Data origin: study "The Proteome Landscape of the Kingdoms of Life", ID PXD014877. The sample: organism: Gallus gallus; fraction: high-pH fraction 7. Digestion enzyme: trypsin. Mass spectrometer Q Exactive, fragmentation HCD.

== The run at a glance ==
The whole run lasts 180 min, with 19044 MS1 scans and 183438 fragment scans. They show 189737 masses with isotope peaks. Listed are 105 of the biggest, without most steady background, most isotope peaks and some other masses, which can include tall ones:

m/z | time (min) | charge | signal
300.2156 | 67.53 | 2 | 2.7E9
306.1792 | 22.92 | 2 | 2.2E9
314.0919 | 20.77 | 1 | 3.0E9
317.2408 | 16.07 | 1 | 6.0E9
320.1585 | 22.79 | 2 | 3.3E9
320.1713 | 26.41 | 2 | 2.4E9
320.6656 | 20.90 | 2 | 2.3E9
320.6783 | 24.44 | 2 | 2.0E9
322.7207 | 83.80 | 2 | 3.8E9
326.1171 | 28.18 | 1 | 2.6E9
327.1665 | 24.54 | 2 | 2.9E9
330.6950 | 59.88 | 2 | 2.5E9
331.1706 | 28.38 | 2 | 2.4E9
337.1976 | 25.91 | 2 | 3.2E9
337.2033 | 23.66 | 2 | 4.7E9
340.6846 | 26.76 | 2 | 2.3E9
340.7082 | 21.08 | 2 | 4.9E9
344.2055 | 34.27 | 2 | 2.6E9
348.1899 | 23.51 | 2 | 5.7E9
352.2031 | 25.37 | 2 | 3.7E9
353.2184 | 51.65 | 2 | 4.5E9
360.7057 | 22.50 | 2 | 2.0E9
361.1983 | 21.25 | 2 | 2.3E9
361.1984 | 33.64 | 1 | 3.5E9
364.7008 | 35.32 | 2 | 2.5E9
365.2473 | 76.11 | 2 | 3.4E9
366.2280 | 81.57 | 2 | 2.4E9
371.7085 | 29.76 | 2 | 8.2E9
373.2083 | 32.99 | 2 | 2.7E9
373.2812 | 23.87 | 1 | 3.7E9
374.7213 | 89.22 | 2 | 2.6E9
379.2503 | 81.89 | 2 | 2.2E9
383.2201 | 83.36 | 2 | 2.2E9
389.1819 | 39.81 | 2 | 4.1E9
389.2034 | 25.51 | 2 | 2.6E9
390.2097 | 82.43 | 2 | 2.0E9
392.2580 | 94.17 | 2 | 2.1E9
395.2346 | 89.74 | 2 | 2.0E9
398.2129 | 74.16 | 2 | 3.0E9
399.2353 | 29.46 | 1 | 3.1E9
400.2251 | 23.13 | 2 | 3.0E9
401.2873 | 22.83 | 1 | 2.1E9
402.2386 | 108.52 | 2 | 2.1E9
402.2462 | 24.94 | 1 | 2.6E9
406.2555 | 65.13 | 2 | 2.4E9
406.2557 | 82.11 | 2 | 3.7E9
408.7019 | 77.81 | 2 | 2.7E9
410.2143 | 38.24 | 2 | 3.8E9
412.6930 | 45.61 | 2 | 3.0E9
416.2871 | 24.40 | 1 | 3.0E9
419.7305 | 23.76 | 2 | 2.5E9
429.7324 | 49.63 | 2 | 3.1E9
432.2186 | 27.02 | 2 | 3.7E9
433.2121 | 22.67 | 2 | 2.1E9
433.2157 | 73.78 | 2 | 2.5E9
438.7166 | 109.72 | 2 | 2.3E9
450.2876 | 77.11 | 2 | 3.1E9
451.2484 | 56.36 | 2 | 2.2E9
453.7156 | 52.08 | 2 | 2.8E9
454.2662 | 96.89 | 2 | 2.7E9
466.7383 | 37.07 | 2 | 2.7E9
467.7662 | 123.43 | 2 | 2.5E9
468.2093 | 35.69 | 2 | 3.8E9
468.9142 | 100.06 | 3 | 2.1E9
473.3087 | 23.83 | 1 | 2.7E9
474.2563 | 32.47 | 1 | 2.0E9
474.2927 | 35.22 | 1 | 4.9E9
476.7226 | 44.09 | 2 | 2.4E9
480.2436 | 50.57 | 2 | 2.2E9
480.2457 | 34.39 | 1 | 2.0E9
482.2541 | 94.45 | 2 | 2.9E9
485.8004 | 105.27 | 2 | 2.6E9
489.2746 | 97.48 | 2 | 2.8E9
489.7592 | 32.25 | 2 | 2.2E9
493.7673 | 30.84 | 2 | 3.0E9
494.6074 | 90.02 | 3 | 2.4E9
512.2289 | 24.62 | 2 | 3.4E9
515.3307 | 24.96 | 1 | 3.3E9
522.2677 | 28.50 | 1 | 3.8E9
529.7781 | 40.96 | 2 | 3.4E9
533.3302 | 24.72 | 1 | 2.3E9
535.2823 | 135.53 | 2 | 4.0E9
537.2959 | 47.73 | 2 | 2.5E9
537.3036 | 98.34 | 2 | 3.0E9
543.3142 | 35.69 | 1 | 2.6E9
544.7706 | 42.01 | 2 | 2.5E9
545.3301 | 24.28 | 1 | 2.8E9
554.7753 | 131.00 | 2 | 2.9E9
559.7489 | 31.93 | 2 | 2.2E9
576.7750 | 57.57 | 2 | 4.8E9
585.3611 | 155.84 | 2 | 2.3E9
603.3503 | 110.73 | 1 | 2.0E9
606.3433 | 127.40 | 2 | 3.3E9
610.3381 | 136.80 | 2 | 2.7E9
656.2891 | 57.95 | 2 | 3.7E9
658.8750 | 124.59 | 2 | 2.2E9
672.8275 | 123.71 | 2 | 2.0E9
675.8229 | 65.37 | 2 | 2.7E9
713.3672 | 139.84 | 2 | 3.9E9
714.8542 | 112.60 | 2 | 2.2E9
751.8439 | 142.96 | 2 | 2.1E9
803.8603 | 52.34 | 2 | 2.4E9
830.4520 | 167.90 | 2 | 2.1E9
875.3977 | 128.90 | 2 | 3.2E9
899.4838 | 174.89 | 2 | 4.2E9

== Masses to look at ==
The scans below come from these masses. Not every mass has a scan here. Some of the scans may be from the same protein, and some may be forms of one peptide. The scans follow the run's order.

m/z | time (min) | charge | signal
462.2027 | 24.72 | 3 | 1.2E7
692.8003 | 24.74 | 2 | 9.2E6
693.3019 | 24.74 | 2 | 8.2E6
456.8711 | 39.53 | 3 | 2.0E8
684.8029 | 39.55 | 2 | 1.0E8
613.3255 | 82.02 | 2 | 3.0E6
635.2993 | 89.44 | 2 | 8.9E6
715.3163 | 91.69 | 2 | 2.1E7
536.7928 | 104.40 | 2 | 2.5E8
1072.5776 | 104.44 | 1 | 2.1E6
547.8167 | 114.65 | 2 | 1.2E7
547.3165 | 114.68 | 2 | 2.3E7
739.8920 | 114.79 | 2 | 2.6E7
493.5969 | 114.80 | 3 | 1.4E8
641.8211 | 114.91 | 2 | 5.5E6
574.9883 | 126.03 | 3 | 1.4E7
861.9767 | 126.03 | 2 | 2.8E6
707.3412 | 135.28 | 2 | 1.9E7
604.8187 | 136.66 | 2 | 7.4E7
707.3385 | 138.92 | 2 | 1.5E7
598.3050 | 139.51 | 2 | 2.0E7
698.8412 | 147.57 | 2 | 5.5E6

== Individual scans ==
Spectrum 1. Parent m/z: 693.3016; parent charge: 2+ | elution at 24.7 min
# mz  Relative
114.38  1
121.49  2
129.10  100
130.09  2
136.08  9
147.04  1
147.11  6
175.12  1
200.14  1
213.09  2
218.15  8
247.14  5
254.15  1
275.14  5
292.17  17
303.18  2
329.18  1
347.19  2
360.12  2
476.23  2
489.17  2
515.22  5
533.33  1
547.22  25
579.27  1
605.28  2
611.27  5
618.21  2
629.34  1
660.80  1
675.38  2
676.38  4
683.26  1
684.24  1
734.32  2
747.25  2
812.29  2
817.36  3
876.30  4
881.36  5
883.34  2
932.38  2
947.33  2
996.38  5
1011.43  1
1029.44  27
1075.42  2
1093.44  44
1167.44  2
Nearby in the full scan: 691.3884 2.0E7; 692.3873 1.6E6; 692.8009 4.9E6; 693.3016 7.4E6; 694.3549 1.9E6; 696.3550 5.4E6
Interpretation: YKPDM(ox)EEEEAK picked at isotope +1
How sure: 99%
Fragment matches: 147.11 -> y1; 218.15 -> y2; 347.19 -> y3; 476.23 -> y4; 605.28 -> y5; 734.32 -> y6; 881.36 -> y7; 996.38 -> y8; 1093.44 -> y9; 547.22 -> y9 2+; 611.27 -> y10 2+; 292.17 -> b2; 1167.44 -> b9; 129.10 -> y1-H2O; 130.09 -> y1-NH3; 200.14 -> y2-H2O; 329.18 -> y3-H2O; 817.36 -> y7-CH4SO; 932.38 -> y8-CH4SO; 1029.44 -> y9-CH4SO; 1075.42 -> y9-H2O; 515.22 -> y9-CH4SO 2+; 579.27 -> y10-CH4SO 2+; 275.14 -> b2-NH3; 660.80 -> p-CH4SO 2+; 213.09 -> int PD; 360.12 -> int PDM(ox); 489.17 -> int PDM(ox)E; 618.21 -> int PDM(ox)EE; 747.25 -> int PDM(ox)EEE; 136.08 -> imm Y

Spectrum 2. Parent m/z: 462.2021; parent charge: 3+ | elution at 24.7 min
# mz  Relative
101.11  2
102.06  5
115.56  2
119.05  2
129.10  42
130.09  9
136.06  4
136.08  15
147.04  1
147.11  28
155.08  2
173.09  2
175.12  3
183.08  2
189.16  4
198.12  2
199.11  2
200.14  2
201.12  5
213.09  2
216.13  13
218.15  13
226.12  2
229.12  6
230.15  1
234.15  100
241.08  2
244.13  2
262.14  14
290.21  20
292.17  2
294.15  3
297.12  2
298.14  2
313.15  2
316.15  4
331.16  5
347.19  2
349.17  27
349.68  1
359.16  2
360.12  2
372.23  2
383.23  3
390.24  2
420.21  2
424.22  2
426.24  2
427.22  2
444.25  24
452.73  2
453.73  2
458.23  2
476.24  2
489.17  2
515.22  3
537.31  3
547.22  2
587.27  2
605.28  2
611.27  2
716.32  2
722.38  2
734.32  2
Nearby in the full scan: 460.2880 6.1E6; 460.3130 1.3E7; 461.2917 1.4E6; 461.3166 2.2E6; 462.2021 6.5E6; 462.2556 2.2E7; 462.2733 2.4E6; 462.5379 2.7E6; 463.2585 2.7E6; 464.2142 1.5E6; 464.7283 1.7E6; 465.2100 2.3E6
Interpretation: YKPDM(ox)EEEEAK
How sure: 99%
Fragment matches: 147.11 -> y1; 218.15 -> y2; 347.19 -> y3; 476.24 -> y4; 605.28 -> y5; 734.32 -> y6; 547.22 -> y9 2+; 611.27 -> y10 2+; 292.17 -> b2; 129.10 -> y1-H2O; 130.09 -> y1-NH3; 200.14 -> y2-H2O; 201.12 -> y2-NH3; 458.23 -> y4-H2O; 587.27 -> y5-H2O; 716.32 -> y6-H2O; 515.22 -> y9-CH4SO 2+; 360.12 -> int PDM(ox); 489.17 -> int PDM(ox)E; 101.11 -> imm K; 102.06 -> imm E; 136.08 -> imm Y

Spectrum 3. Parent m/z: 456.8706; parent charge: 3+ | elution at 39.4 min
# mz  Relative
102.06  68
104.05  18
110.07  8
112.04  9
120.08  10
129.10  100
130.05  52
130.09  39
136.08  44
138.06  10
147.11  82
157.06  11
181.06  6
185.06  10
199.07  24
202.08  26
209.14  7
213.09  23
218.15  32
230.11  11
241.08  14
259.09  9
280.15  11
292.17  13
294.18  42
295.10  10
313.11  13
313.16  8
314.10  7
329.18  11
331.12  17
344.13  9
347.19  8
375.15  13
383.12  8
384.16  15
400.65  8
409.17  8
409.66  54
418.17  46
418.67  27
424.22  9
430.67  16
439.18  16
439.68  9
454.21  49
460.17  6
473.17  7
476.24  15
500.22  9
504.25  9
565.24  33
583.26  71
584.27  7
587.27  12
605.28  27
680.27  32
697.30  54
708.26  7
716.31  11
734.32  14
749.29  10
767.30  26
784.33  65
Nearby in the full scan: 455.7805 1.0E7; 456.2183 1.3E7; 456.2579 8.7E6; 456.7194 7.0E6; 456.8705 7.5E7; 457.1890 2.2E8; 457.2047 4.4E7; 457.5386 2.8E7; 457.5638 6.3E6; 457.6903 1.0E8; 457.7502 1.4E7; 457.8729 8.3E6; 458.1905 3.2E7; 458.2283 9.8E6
Against scan 2, this peptide measures about 15.99 Da lighter. The peaks in common include scan 2's b2, y1, y2, y3, y4, y5 and y6.
Interpretation: YKPDMEEEEAK
How sure: 99%
Fragment matches: 147.11 -> y1; 218.15 -> y2; 347.19 -> y3; 476.24 -> y4; 605.28 -> y5; 734.32 -> y6; 292.17 -> b2; 504.25 -> b4; 129.10 -> y1-H2O; 130.09 -> y1-NH3; 329.18 -> y3-H2O; 587.27 -> y5-H2O; 716.31 -> y6-H2O; 344.13 -> int PDM; 473.17 -> int PDME; 102.06 -> imm E; 104.05 -> imm M; 136.08 -> imm Y

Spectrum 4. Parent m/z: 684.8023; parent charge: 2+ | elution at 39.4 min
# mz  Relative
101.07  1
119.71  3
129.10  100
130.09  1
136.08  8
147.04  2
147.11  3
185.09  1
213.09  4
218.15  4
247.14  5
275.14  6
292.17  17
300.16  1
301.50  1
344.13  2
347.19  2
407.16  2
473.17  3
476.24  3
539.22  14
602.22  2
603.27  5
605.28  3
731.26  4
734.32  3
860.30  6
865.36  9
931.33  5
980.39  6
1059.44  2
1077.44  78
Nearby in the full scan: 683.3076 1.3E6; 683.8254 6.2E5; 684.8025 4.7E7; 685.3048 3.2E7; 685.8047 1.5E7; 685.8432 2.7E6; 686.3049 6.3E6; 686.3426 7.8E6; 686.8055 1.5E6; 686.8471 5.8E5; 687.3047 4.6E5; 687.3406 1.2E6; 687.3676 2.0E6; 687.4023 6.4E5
The same neutral mass as scan 3, at another charge and at about the same time. The peaks in common include that scan's b2, y1, y2, y3, y4, y5 and y6.
Interpretation: YKPDMEEEEAK
How sure: 99%
Fragment matches: 147.11 -> y1; 218.15 -> y2; 347.19 -> y3; 476.24 -> y4; 605.28 -> y5; 734.32 -> y6; 865.36 -> y7; 980.39 -> y8; 1077.44 -> y9; 539.22 -> y9 2+; 603.27 -> y10 2+; 292.17 -> b2; 129.10 -> y1-H2O; 130.09 -> y1-NH3; 1059.44 -> y9-H2O; 275.14 -> b2-NH3; 185.09 -> int PD-CO; 213.09 -> int PD; 344.13 -> int PDM; 473.17 -> int PDME; 602.22 -> int PDMEE; 731.26 -> int PDMEEE; 136.08 -> imm Y

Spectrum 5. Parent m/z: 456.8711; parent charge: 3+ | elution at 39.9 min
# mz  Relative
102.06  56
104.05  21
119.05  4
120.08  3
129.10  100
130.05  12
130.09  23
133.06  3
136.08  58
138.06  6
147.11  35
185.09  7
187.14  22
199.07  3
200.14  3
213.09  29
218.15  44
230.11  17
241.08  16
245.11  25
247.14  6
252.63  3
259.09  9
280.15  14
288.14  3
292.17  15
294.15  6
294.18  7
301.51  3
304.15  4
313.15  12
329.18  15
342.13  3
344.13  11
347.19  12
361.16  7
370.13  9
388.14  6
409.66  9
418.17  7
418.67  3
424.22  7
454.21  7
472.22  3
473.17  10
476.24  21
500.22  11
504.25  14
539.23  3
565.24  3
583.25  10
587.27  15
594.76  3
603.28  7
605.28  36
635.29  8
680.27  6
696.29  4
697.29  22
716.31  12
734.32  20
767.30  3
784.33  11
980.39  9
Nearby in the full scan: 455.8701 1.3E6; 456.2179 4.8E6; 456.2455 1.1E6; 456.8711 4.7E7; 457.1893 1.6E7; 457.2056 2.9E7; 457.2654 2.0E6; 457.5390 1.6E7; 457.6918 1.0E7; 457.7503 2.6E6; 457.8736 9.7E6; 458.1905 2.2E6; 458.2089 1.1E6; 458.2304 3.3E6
Same neutral mass as scan 4, in a different charge state. Recurring here: scan 4's y2, y3, y4, y5, y6, y8, y9 2+ and y10 2+.
Interpretation: YKPDMEEEEAK
How sure: 99%
Fragment matches: 147.11 -> y1; 218.15 -> y2; 347.19 -> y3; 476.24 -> y4; 605.28 -> y5; 734.32 -> y6; 980.39 -> y8; 539.23 -> y9 2+; 603.28 -> y10 2+; 292.17 -> b2; 504.25 -> b4; 252.63 -> b4 2+; 635.29 -> b5; 129.10 -> y1-H2O; 130.09 -> y1-NH3; 200.14 -> y2-H2O; 329.18 -> y3-H2O; 587.27 -> y5-H2O; 716.31 -> y6-H2O; 594.76 -> y10-NH3 2+; 185.09 -> int PD-CO; 213.09 -> int PD; 241.08 -> int EE-H2O; 259.09 -> int EE; 344.13 -> int PDM; 370.13 -> int EEE-H2O; 388.14 -> int EEE; 472.22 -> int KPDM; 473.17 -> int PDME; 102.06 -> imm E; 104.05 -> imm M; 136.08 -> imm Y

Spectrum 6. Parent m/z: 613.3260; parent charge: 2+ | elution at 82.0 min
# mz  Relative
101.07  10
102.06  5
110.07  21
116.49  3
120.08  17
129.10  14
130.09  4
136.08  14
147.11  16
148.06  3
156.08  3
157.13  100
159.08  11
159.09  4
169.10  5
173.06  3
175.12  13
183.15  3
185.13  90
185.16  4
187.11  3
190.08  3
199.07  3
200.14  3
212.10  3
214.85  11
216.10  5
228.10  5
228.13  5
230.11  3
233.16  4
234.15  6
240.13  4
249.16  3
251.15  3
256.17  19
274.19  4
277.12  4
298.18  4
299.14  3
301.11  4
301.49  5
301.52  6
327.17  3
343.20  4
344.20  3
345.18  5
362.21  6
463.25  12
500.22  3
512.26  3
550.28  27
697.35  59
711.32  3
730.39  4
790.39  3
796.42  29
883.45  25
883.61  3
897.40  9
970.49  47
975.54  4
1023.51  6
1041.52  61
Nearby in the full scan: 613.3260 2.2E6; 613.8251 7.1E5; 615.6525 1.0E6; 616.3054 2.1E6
Interpretation: ALASSVFSTQSK
How sure: 99%
Fragment matches: 147.11 -> y1; 234.15 -> y2; 362.21 -> y3; 463.25 -> y4; 550.28 -> y5; 697.35 -> y6; 796.42 -> y7; 883.45 -> y8; 970.49 -> y9; 1041.52 -> y10; 185.13 -> b2; 256.17 -> b3; 343.20 -> b4; 129.10 -> y1-H2O; 130.09 -> y1-NH3; 344.20 -> y3-H2O; 345.18 -> y3-NH3; 1023.51 -> y10-H2O; 512.26 -> y10-H2O 2+; 157.13 -> a2; 159.08 -> int AS; 169.10 -> int SV-H2O; 187.11 -> int SV; 212.10 -> int TQ-H2O; 216.10 -> int QS; 230.11 -> int TQ; 101.07 -> imm Q; 120.08 -> imm F

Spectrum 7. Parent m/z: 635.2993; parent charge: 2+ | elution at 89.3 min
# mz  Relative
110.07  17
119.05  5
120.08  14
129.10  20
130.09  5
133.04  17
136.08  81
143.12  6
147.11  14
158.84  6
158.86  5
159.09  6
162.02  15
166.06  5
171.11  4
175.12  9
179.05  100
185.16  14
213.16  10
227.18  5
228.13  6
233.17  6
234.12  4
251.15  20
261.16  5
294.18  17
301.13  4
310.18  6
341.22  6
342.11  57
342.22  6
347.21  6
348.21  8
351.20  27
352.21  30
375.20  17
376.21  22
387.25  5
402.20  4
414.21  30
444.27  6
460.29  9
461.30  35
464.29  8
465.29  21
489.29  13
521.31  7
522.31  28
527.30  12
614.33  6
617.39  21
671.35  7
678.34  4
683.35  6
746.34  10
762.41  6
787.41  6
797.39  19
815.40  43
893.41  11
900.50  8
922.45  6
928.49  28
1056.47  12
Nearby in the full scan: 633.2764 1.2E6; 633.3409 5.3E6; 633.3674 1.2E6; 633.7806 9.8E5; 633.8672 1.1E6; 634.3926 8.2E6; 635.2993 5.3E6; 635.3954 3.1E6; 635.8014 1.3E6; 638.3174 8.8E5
Interpretation: IHYISSNIYC(cam)
How sure: 99%
Fragment matches: 179.05 -> y1; 342.11 -> y2; 251.15 -> b2; 414.21 -> b3; 527.30 -> b4; 614.33 -> b5; 815.40 -> b7; 928.49 -> b8; 683.35 -> b6-H2O; 797.39 -> b7-H2O; 787.41 -> a7; 900.50 -> a8; 228.13 -> int NI; 301.13 -> int HY; 402.20 -> int ISSN; 110.07 -> imm H; 133.04 -> imm C(cam); 136.08 -> imm Y

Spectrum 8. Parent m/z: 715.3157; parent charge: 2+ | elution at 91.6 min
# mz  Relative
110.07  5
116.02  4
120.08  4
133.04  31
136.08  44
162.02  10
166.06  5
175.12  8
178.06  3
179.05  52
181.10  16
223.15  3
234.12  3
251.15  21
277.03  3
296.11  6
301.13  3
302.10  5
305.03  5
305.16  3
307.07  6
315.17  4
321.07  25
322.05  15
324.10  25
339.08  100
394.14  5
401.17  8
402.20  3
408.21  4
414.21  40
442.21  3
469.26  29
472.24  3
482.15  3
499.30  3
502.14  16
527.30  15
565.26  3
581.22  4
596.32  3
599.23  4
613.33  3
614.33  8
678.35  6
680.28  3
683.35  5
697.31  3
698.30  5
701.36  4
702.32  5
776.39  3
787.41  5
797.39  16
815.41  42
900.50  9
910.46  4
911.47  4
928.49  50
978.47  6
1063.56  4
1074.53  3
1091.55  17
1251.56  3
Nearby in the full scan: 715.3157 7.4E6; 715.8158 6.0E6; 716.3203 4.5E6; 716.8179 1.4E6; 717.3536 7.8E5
Compared with scan 7, the neutral mass is about 160.03 Da heavier. Recurring here: that scan's b2, b3, b4, b5, b7, b8 and y1. Moved by the same mass: scan 7's y2 to 502.14 (y3 here).
Interpretation: IHYISSNIYC(cam)C(cam)
How sure: 99%
Fragment matches: 179.05 -> y1; 339.08 -> y2; 502.14 -> y3; 251.15 -> b2; 414.21 -> b3; 527.30 -> b4; 614.33 -> b5; 701.36 -> b6; 815.41 -> b7; 408.21 -> b7 2+; 928.49 -> b8; 1091.55 -> b9; 321.07 -> y2-H2O; 596.32 -> b5-H2O; 683.35 -> b6-H2O; 797.39 -> b7-H2O; 1074.53 -> b9-NH3; 223.15 -> a2; 499.30 -> a4; 787.41 -> a7; 900.50 -> a8; 1063.56 -> a9; 296.11 -> int YC(cam)-CO; 301.13 -> int HY; 315.17 -> int SNI; 324.10 -> int YC(cam); 402.20 -> int ISSN; 110.07 -> imm H; 133.04 -> imm C(cam); 136.08 -> imm Y

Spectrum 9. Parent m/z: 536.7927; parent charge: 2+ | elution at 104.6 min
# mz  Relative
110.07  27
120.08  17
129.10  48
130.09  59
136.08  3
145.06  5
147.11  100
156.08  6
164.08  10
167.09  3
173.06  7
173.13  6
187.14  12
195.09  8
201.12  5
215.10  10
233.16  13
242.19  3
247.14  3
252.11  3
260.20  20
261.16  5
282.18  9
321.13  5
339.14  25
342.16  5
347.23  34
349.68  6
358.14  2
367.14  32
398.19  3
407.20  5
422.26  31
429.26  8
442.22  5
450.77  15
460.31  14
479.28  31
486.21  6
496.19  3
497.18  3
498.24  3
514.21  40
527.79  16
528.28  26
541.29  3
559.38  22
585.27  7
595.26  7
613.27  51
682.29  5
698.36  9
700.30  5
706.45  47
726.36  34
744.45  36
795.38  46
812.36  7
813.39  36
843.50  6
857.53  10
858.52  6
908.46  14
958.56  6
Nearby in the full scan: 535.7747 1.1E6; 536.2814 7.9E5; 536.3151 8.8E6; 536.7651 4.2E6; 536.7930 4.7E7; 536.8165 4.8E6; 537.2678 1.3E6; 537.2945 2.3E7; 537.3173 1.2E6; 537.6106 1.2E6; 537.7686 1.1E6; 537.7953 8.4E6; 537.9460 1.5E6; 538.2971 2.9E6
Interpretation: HFNDVSLLK
How sure: 99%
Fragment matches: 147.11 -> y1; 260.20 -> y2; 460.31 -> y4; 559.38 -> y5; 514.21 -> b4; 613.27 -> b5; 700.30 -> b6; 813.39 -> b7; 407.20 -> b7 2+; 129.10 -> y1-H2O; 130.09 -> y1-NH3; 242.19 -> y2-H2O; 496.19 -> b4-H2O; 497.18 -> b4-NH3; 595.26 -> b5-H2O; 682.29 -> b6-H2O; 795.38 -> b7-H2O; 398.19 -> b7-H2O 2+; 908.46 -> b8-H2O; 486.21 -> a4; 527.79 -> p-H2O 2+; 528.28 -> p-NH3 2+; 173.13 -> int SL-CO; 201.12 -> int SL; 215.10 -> int DV; 110.07 -> imm H; 120.08 -> imm F

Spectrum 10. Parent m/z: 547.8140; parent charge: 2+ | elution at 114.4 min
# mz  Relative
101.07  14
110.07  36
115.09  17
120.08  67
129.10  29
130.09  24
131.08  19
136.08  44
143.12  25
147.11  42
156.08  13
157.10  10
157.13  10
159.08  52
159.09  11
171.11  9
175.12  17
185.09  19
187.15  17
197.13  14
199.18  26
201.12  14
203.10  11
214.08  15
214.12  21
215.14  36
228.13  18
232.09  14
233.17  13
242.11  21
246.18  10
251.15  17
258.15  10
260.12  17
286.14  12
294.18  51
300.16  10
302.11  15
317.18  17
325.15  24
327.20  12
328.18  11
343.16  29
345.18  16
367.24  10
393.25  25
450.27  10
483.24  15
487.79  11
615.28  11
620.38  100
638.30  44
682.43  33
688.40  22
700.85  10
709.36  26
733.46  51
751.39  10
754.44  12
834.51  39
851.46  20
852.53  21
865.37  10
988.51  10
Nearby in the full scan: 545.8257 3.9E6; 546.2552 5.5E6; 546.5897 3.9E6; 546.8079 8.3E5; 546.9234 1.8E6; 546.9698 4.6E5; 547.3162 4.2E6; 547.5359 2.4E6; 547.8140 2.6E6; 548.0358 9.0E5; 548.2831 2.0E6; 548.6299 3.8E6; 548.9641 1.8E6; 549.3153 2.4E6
Interpretation: TGTTIAGVVFK picked at isotope +1
How sure: 90%
Fragment matches: 147.11 -> y1; 294.18 -> y2; 393.25 -> y3; 620.38 -> y6; 733.46 -> y7; 834.51 -> y8; 159.08 -> b2; 260.12 -> b3; 129.10 -> y1-H2O; 130.09 -> y1-NH3; 487.79 -> y10-H2O 2+; 242.11 -> b3-H2O; 343.16 -> b4-H2O; 131.08 -> a2; 228.13 -> int AGV; 327.20 -> int AGVV; 120.08 -> imm F

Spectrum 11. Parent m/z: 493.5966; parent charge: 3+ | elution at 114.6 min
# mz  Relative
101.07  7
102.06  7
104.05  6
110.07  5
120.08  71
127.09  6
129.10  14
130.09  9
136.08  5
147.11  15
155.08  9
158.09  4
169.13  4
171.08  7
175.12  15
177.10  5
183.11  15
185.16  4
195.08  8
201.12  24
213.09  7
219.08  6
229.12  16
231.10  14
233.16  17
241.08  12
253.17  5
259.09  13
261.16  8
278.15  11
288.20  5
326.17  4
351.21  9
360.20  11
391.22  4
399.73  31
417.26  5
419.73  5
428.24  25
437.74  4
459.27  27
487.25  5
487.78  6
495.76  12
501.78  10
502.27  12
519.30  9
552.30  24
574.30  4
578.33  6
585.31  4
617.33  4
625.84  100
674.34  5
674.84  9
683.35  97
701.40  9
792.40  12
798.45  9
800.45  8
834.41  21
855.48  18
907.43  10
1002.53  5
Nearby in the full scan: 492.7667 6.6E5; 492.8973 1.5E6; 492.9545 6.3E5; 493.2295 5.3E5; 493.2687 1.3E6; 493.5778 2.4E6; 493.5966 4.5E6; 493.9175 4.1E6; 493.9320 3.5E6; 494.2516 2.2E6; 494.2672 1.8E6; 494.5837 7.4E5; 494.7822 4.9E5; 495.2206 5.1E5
Interpretation: LDFIRPYDVANR
How sure: 99%
Fragment matches: 175.12 -> y1; 360.20 -> y3; 459.27 -> y4; 574.30 -> y5; 834.41 -> y7; 495.76 -> y8 2+; 552.30 -> y9 2+; 625.84 -> y10 2+; 683.35 -> y11 2+; 229.12 -> b2; 158.09 -> y1-NH3; 487.25 -> y8-NH3 2+; 617.33 -> y10-NH3 2+; 674.34 -> y11-H2O 2+; 674.84 -> y11-NH3 2+; 201.12 -> a2; 233.16 -> int FI-CO; 261.16 -> int FI; 417.26 -> int FIR; 120.08 -> imm F; 136.08 -> imm Y

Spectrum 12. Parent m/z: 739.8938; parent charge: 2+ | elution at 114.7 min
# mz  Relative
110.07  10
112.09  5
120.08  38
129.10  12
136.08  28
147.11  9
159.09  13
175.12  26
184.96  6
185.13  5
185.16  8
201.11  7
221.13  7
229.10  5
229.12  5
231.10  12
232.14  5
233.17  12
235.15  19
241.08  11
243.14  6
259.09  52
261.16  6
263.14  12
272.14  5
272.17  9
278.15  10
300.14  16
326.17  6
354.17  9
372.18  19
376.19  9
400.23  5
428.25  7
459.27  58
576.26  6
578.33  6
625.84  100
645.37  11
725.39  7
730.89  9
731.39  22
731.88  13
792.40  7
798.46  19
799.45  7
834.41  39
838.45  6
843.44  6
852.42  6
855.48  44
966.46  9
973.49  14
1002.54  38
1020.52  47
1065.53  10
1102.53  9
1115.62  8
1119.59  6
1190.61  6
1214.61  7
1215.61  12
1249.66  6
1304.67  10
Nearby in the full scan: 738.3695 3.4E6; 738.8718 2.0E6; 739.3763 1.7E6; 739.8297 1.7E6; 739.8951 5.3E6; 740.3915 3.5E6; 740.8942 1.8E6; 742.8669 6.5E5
Same neutral mass as scan 11, in a different charge state and at about the same time. Shared peaks include that scan's b2, y1, y4, y7 and y10 2+.
Interpretation: LDFIRPYDVANR
How sure: 99%
Fragment matches: 175.12 -> y1; 459.27 -> y4; 834.41 -> y7; 625.84 -> y10 2+; 229.12 -> b2; 376.19 -> b3; 645.37 -> b5; 1020.52 -> b8; 1119.59 -> b9; 1190.61 -> b10; 1304.67 -> b11; 272.14 -> y2-NH3; 973.49 -> y8-NH3; 730.89 -> p-H2O 2+; 731.39 -> p-NH3 2+; 233.17 -> int FI-CO; 261.16 -> int FI; 112.09 -> imm R-NH3; 120.08 -> imm F; 136.08 -> imm Y

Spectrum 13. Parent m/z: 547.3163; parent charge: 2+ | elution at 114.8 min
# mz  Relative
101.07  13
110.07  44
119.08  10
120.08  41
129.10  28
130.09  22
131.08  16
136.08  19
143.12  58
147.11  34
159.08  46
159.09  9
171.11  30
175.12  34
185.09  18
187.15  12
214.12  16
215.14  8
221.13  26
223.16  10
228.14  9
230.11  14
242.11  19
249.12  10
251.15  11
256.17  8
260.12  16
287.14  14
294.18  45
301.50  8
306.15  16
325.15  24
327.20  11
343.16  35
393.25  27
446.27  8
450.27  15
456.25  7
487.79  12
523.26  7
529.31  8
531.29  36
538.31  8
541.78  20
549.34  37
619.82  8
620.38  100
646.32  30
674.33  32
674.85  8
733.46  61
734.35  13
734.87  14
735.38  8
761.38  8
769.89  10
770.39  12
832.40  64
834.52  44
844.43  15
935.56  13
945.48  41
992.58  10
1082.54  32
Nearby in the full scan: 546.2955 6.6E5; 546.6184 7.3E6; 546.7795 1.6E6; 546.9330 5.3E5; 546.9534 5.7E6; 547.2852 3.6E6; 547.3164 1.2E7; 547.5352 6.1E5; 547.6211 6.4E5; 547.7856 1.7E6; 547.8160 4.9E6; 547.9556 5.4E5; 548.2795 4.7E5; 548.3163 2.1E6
Interpretation: TGTTIAGVVFK
How sure: 99%
Fragment matches: 147.11 -> y1; 294.18 -> y2; 393.25 -> y3; 549.34 -> y5; 620.38 -> y6; 733.46 -> y7; 834.52 -> y8; 935.56 -> y9; 992.58 -> y10; 159.08 -> b2; 260.12 -> b3; 129.10 -> y1-H2O; 130.09 -> y1-NH3; 487.79 -> y10-H2O 2+; 242.11 -> b3-H2O; 343.16 -> b4-H2O; 456.25 -> b5-H2O; 131.08 -> a2; 538.31 -> p-H2O 2+; 187.15 -> int TI-CO; 215.14 -> int TI; 228.14 -> int AGV; 256.17 -> int GVV; 327.20 -> int AGVV; 120.08 -> imm F

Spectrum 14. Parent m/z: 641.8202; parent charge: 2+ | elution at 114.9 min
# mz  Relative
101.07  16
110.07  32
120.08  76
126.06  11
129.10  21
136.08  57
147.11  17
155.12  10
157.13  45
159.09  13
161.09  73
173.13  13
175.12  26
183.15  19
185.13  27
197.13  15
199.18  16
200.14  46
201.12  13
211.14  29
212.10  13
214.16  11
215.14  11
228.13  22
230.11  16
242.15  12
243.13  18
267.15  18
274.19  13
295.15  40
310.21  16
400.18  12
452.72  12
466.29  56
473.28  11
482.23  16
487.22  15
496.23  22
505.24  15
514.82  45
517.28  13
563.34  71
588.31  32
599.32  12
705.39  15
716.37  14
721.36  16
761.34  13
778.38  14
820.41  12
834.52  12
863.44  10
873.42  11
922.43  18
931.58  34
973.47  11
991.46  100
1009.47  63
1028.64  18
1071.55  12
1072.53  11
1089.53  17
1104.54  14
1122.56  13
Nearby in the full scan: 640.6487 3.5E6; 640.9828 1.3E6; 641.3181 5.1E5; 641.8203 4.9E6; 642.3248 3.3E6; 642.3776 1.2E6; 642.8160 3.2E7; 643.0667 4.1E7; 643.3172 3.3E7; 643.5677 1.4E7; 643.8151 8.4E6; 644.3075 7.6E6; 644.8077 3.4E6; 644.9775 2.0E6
Interpretation: LPYVTM(ox)GSGSLAA
How sure: 98%
Fragment matches: 161.09 -> y2; 211.14 -> b2; 473.28 -> b4; 721.36 -> b6; 778.38 -> b7; 922.43 -> b9; 1009.47 -> b10; 1122.56 -> b11; 991.46 -> b10-H2O; 1104.54 -> b11-H2O; 183.15 -> a2; 136.08 -> imm Y

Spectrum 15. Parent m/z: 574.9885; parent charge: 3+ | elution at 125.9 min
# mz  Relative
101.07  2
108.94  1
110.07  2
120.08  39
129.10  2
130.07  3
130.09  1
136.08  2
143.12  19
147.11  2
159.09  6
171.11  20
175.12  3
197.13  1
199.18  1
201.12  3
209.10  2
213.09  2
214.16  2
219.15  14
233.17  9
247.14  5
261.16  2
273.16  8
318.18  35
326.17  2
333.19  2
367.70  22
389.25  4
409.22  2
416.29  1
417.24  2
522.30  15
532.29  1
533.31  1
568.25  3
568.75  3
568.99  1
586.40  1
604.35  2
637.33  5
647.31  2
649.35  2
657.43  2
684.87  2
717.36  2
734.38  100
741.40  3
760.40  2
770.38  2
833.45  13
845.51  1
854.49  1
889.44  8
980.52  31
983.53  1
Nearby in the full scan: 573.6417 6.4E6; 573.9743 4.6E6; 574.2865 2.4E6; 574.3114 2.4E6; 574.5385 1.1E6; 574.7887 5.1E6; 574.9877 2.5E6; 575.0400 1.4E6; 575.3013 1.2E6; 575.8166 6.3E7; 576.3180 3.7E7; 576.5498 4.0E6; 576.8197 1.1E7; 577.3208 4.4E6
Interpretation: QLIASNLELHALSTGR
How sure: 90%
Fragment matches: 175.12 -> y1; 333.19 -> y3; 533.31 -> y5; 604.35 -> y6; 741.40 -> y7; 854.49 -> y8; 983.53 -> y9; 649.35 -> y12 2+; 684.87 -> y13 2+; 101.07 -> a1; 214.16 -> a2; 568.99 -> p-H2O 3+; 110.07 -> imm H

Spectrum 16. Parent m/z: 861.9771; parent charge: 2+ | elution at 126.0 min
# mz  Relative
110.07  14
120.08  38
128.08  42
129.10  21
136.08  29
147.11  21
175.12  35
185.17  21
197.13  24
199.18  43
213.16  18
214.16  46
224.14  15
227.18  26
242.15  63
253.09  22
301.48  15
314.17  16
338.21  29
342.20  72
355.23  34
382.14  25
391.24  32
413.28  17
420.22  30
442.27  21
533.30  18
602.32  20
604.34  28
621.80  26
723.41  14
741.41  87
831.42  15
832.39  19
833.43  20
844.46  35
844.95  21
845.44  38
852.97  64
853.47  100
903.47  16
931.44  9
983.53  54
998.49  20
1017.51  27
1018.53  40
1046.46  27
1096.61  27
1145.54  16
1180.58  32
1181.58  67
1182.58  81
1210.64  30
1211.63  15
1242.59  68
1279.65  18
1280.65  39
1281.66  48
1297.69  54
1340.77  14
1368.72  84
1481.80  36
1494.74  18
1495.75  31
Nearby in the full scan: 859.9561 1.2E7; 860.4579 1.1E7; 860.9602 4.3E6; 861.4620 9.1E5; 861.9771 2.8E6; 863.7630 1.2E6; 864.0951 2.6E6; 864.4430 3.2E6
The same neutral mass as scan 15, in a different charge state and at about the same time. The peaks in common include scan 15's y1, y5, y6, y7 and y9.
Interpretation: QLIASNLELHALSTGR
How sure: 99%
Fragment matches: 175.12 -> y1; 420.22 -> y4; 533.30 -> y5; 604.34 -> y6; 741.41 -> y7; 983.53 -> y9; 1096.61 -> y10; 1210.64 -> y11; 1297.69 -> y12; 1368.72 -> y13; 1481.80 -> y14; 242.15 -> b2; 355.23 -> b3; 1280.65 -> y12-NH3; 224.14 -> b2-H2O; 338.21 -> b3-NH3; 723.41 -> b7-NH3; 214.16 -> a2; 852.97 -> p-H2O 2+; 853.47 -> p-NH3 2+; 199.18 -> int LI-CO; 227.18 -> int LI; 110.07 -> imm H; 1281.66 -> y12-NH3 isotope

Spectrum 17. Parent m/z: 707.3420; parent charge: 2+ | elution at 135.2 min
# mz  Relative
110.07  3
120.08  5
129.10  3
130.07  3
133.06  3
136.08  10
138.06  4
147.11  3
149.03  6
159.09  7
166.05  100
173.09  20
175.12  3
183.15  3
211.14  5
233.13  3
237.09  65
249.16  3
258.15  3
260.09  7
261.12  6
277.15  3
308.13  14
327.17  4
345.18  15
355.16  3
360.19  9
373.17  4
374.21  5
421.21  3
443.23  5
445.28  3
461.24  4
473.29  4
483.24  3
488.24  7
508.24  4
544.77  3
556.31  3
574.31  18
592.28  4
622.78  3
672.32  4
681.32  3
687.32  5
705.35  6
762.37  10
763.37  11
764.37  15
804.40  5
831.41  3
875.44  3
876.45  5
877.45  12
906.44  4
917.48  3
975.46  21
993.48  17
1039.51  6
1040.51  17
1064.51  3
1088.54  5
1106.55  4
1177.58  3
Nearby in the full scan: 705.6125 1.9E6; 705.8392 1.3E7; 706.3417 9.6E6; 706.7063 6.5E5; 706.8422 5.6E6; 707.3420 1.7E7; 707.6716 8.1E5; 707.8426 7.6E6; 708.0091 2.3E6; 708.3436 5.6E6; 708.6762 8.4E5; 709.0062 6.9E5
Interpretation: LPYVTMGSGSLAAM(ox)
How sure: 99%
Fragment matches: 166.05 -> y1; 237.09 -> y2; 308.13 -> y3; 421.21 -> y4; 508.24 -> y5; 211.14 -> b2; 374.21 -> b3; 906.44 -> b9; 993.48 -> b10; 1106.55 -> b11; 1177.58 -> b12; 173.09 -> y2-CH4SO; 556.31 -> b5-H2O; 831.41 -> b8-H2O; 975.46 -> b10-H2O; 1088.54 -> b11-H2O; 183.15 -> a2; 233.13 -> int PY-CO; 258.15 -> int GSL; 261.12 -> int PY; 345.18 -> int SGSL; 360.19 -> int PYV; 461.24 -> int PYVT; 592.28 -> int PYVTM; 136.08 -> imm Y

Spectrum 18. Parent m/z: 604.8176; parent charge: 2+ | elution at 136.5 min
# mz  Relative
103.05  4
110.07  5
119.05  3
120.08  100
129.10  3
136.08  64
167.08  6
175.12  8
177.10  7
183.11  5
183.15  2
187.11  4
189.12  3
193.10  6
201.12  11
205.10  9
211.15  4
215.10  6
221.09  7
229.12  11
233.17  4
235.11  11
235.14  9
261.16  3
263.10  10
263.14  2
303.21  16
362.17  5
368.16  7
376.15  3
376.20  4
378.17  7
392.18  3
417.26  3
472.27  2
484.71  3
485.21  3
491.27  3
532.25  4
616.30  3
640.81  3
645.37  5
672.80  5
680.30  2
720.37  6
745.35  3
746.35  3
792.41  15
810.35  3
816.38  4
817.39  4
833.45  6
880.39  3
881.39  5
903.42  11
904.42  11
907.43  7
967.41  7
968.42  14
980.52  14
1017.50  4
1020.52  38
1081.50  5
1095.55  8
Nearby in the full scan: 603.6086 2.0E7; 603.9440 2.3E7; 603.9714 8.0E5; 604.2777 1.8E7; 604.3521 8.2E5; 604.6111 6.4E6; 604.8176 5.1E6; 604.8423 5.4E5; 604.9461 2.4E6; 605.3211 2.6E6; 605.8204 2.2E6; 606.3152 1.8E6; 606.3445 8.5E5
Compared with scan 12, this peptide measures about 270.15 Da lighter. The peaks in common include scan 12's b2, b5 and b8.
Interpretation: LDFIRPYDVA
How sure: 99%
Fragment matches: 189.12 -> y2; 720.37 -> y6; 833.45 -> y7; 980.52 -> y8; 1095.55 -> y9; 229.12 -> b2; 645.37 -> b5; 1020.52 -> b8; 201.12 -> a2; 187.11 -> int DV-CO; 215.10 -> int DV; 233.17 -> int FI-CO; 235.11 -> int DF-CO; 261.16 -> int FI; 263.10 -> int DF; 376.15 -> int PYD; 378.17 -> int YDV; 417.26 -> int FIR; 532.25 -> int RPYD; 120.08 -> imm F; 136.08 -> imm Y

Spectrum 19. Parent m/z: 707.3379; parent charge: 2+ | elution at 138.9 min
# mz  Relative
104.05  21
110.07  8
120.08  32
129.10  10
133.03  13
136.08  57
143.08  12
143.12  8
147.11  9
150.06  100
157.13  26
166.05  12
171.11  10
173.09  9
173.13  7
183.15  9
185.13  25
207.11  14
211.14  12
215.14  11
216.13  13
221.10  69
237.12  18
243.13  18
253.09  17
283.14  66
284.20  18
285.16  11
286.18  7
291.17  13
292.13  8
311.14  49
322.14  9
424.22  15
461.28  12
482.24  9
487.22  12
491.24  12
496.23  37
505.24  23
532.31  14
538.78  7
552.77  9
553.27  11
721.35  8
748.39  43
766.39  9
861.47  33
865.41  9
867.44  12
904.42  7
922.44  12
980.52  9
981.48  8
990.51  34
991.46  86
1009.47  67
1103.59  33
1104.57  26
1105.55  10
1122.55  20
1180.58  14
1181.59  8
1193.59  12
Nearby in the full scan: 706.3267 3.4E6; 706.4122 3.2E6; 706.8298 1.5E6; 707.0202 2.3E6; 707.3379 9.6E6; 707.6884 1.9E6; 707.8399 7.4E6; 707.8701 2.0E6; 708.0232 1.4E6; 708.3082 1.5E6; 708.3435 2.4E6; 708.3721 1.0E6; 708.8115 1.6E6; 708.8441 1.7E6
Against scan 14, this peptide measures about 131.04 Da heavier. The peaks in common include that scan's b2, b9, b10 and b11. Shifted by that mass: that scan's y2 to 292.13 (y3 here).
Interpretation: LPYVTM(ox)GSGSLAAM
How sure: 99%
Fragment matches: 150.06 -> y1; 221.10 -> y2; 292.13 -> y3; 211.14 -> b2; 865.41 -> b8; 922.44 -> b9; 1009.47 -> b10; 1122.55 -> b11; 1193.59 -> b12; 904.42 -> b9-H2O; 991.46 -> b10-H2O; 183.15 -> a2; 104.05 -> imm M; 136.08 -> imm Y

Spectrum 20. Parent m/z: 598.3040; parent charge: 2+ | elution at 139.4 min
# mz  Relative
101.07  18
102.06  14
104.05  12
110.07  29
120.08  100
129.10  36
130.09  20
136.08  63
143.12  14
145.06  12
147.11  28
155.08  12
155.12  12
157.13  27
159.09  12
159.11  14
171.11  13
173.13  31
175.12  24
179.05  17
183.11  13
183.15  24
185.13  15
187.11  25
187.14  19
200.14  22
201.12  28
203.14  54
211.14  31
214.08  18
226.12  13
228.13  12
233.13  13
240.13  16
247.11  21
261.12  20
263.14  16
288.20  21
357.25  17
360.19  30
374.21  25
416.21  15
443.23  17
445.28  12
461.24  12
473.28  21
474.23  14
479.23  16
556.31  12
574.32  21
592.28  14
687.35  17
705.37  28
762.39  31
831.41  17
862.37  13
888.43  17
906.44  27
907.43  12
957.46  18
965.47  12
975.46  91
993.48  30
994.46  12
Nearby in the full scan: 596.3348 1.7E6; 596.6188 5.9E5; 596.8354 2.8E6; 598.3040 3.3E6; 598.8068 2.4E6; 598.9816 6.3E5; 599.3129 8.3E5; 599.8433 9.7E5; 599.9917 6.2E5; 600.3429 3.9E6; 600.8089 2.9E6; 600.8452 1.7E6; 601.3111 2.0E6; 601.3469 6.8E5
Against scan 17, the neutral mass is about 218.08 Da lighter. The peaks in common include that scan's b2, b3, b9 and b10. Shifted by that mass: scan 17's y4 to 203.14 (y2 here).
Interpretation: LPYVTMGSGSLA
How sure: 98%
Fragment matches: 203.14 -> y2; 211.14 -> b2; 374.21 -> b3; 473.28 -> b4; 705.37 -> b6; 762.39 -> b7; 906.44 -> b9; 993.48 -> b10; 185.13 -> y2-H2O; 556.31 -> b5-H2O; 687.35 -> b6-H2O; 831.41 -> b8-H2O; 888.43 -> b9-H2O; 975.46 -> b10-H2O; 183.15 -> a2; 445.28 -> a4; 360.19 -> int PYV; 592.28 -> int PYVTM; 104.05 -> imm M; 136.08 -> imm Y

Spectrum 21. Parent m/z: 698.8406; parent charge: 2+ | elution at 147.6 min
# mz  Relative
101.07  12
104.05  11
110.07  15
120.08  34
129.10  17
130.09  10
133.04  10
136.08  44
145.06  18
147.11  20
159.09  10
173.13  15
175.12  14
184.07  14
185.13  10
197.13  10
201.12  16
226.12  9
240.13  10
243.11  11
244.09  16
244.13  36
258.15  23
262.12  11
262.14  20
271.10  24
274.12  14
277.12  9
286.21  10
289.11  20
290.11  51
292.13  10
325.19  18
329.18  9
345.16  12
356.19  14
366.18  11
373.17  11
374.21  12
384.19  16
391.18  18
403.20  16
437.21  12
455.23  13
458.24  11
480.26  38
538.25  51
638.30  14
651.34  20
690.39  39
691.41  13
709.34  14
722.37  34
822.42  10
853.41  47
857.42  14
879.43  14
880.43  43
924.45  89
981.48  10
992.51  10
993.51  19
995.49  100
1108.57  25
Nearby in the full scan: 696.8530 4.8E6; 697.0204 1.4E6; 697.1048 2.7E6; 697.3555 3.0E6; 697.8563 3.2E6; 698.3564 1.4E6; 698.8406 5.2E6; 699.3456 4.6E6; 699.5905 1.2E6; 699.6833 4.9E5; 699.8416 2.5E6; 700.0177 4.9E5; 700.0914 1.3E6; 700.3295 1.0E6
Interpretation: GSGSLAAMAIFEDK
How sure: 99%
Fragment matches: 147.11 -> y1; 391.18 -> y3; 538.25 -> y4; 651.34 -> y5; 722.37 -> y6; 853.41 -> y7; 924.45 -> y8; 995.49 -> y9; 1108.57 -> y10; 145.06 -> b2; 289.11 -> b4; 129.10 -> y1-H2O; 130.09 -> y1-NH3; 244.13 -> y2-H2O; 373.17 -> y3-H2O; 184.07 -> b3-H2O; 271.10 -> b4-H2O; 384.19 -> b5-H2O; 455.23 -> b6-H2O; 173.13 -> int SL-CO; 185.13 -> int LA; 201.12 -> int SL; 240.13 -> int GSL-H2O; 258.15 -> int GSL; 274.12 -> int AAM; 277.12 -> int FE; 329.18 -> int GSLA; 345.16 -> int AAMA; 104.05 -> imm M; 120.08 -> imm F

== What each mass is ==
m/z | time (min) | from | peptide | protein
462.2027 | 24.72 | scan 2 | YKPDM(ox)EEEEAK | cpsmb7
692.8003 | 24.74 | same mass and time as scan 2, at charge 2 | YKPDM(ox)EEEEAK | cpsmb7
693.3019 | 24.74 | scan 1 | YKPDM(ox)EEEEAK picked at isotope +1 | cpsmb7
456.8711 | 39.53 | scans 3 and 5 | YKPDMEEEEAK | cpsmb7
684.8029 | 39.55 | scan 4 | YKPDMEEEEAK | cpsmb7
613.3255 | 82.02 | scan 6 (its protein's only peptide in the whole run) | ALASSVFSTQSK | WRP73 protein (Q5ZIY6) (rests on one peptide)
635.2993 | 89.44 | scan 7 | IHYISSNIYC(cam) | cpsmb7
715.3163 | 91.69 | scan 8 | IHYISSNIYC(cam)C(cam) | cpsmb7
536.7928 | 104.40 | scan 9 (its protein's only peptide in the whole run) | HFNDVSLLK | Phosphatidylinositol 3-kinase (Q54UU9) (rests on one peptide)
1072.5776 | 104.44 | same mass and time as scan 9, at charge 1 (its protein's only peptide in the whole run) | HFNDVSLLK | Phosphatidylinositol 3-kinase (Q54UU9) (rests on one peptide)
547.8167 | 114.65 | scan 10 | TGTTIAGVVFK picked at isotope +1 | cpsmb7
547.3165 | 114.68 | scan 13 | TGTTIAGVVFK | cpsmb7
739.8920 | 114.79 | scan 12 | LDFIRPYDVANR | cpsmb7
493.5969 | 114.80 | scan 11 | LDFIRPYDVANR | cpsmb7
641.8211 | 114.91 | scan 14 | LPYVTM(ox)GSGSLAA | cpsmb7
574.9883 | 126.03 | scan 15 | QLIASNLELHALSTGR | cpsmb7
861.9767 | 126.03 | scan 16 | QLIASNLELHALSTGR | cpsmb7
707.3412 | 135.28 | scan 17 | LPYVTMGSGSLAAM(ox) | cpsmb7
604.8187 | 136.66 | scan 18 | LDFIRPYDVA | cpsmb7
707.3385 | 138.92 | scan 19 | LPYVTM(ox)GSGSLAAM | cpsmb7
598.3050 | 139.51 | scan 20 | LPYVTMGSGSLA | cpsmb7
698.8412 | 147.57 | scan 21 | GSGSLAAMAIFEDK | cpsmb7

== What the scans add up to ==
- Scans 1, 2, 3, 4, 5, 7, 8, 10, 11, 12, 13, 14, 15, 16, 17, 18, 19, 20 and 21: 11 peptides of Proteasome subunit beta (cpsmb7, Q7ZT63). These scans cover residues 42-52, 77-87, 100-115, 165-195 and 226-237 of its 277 residues.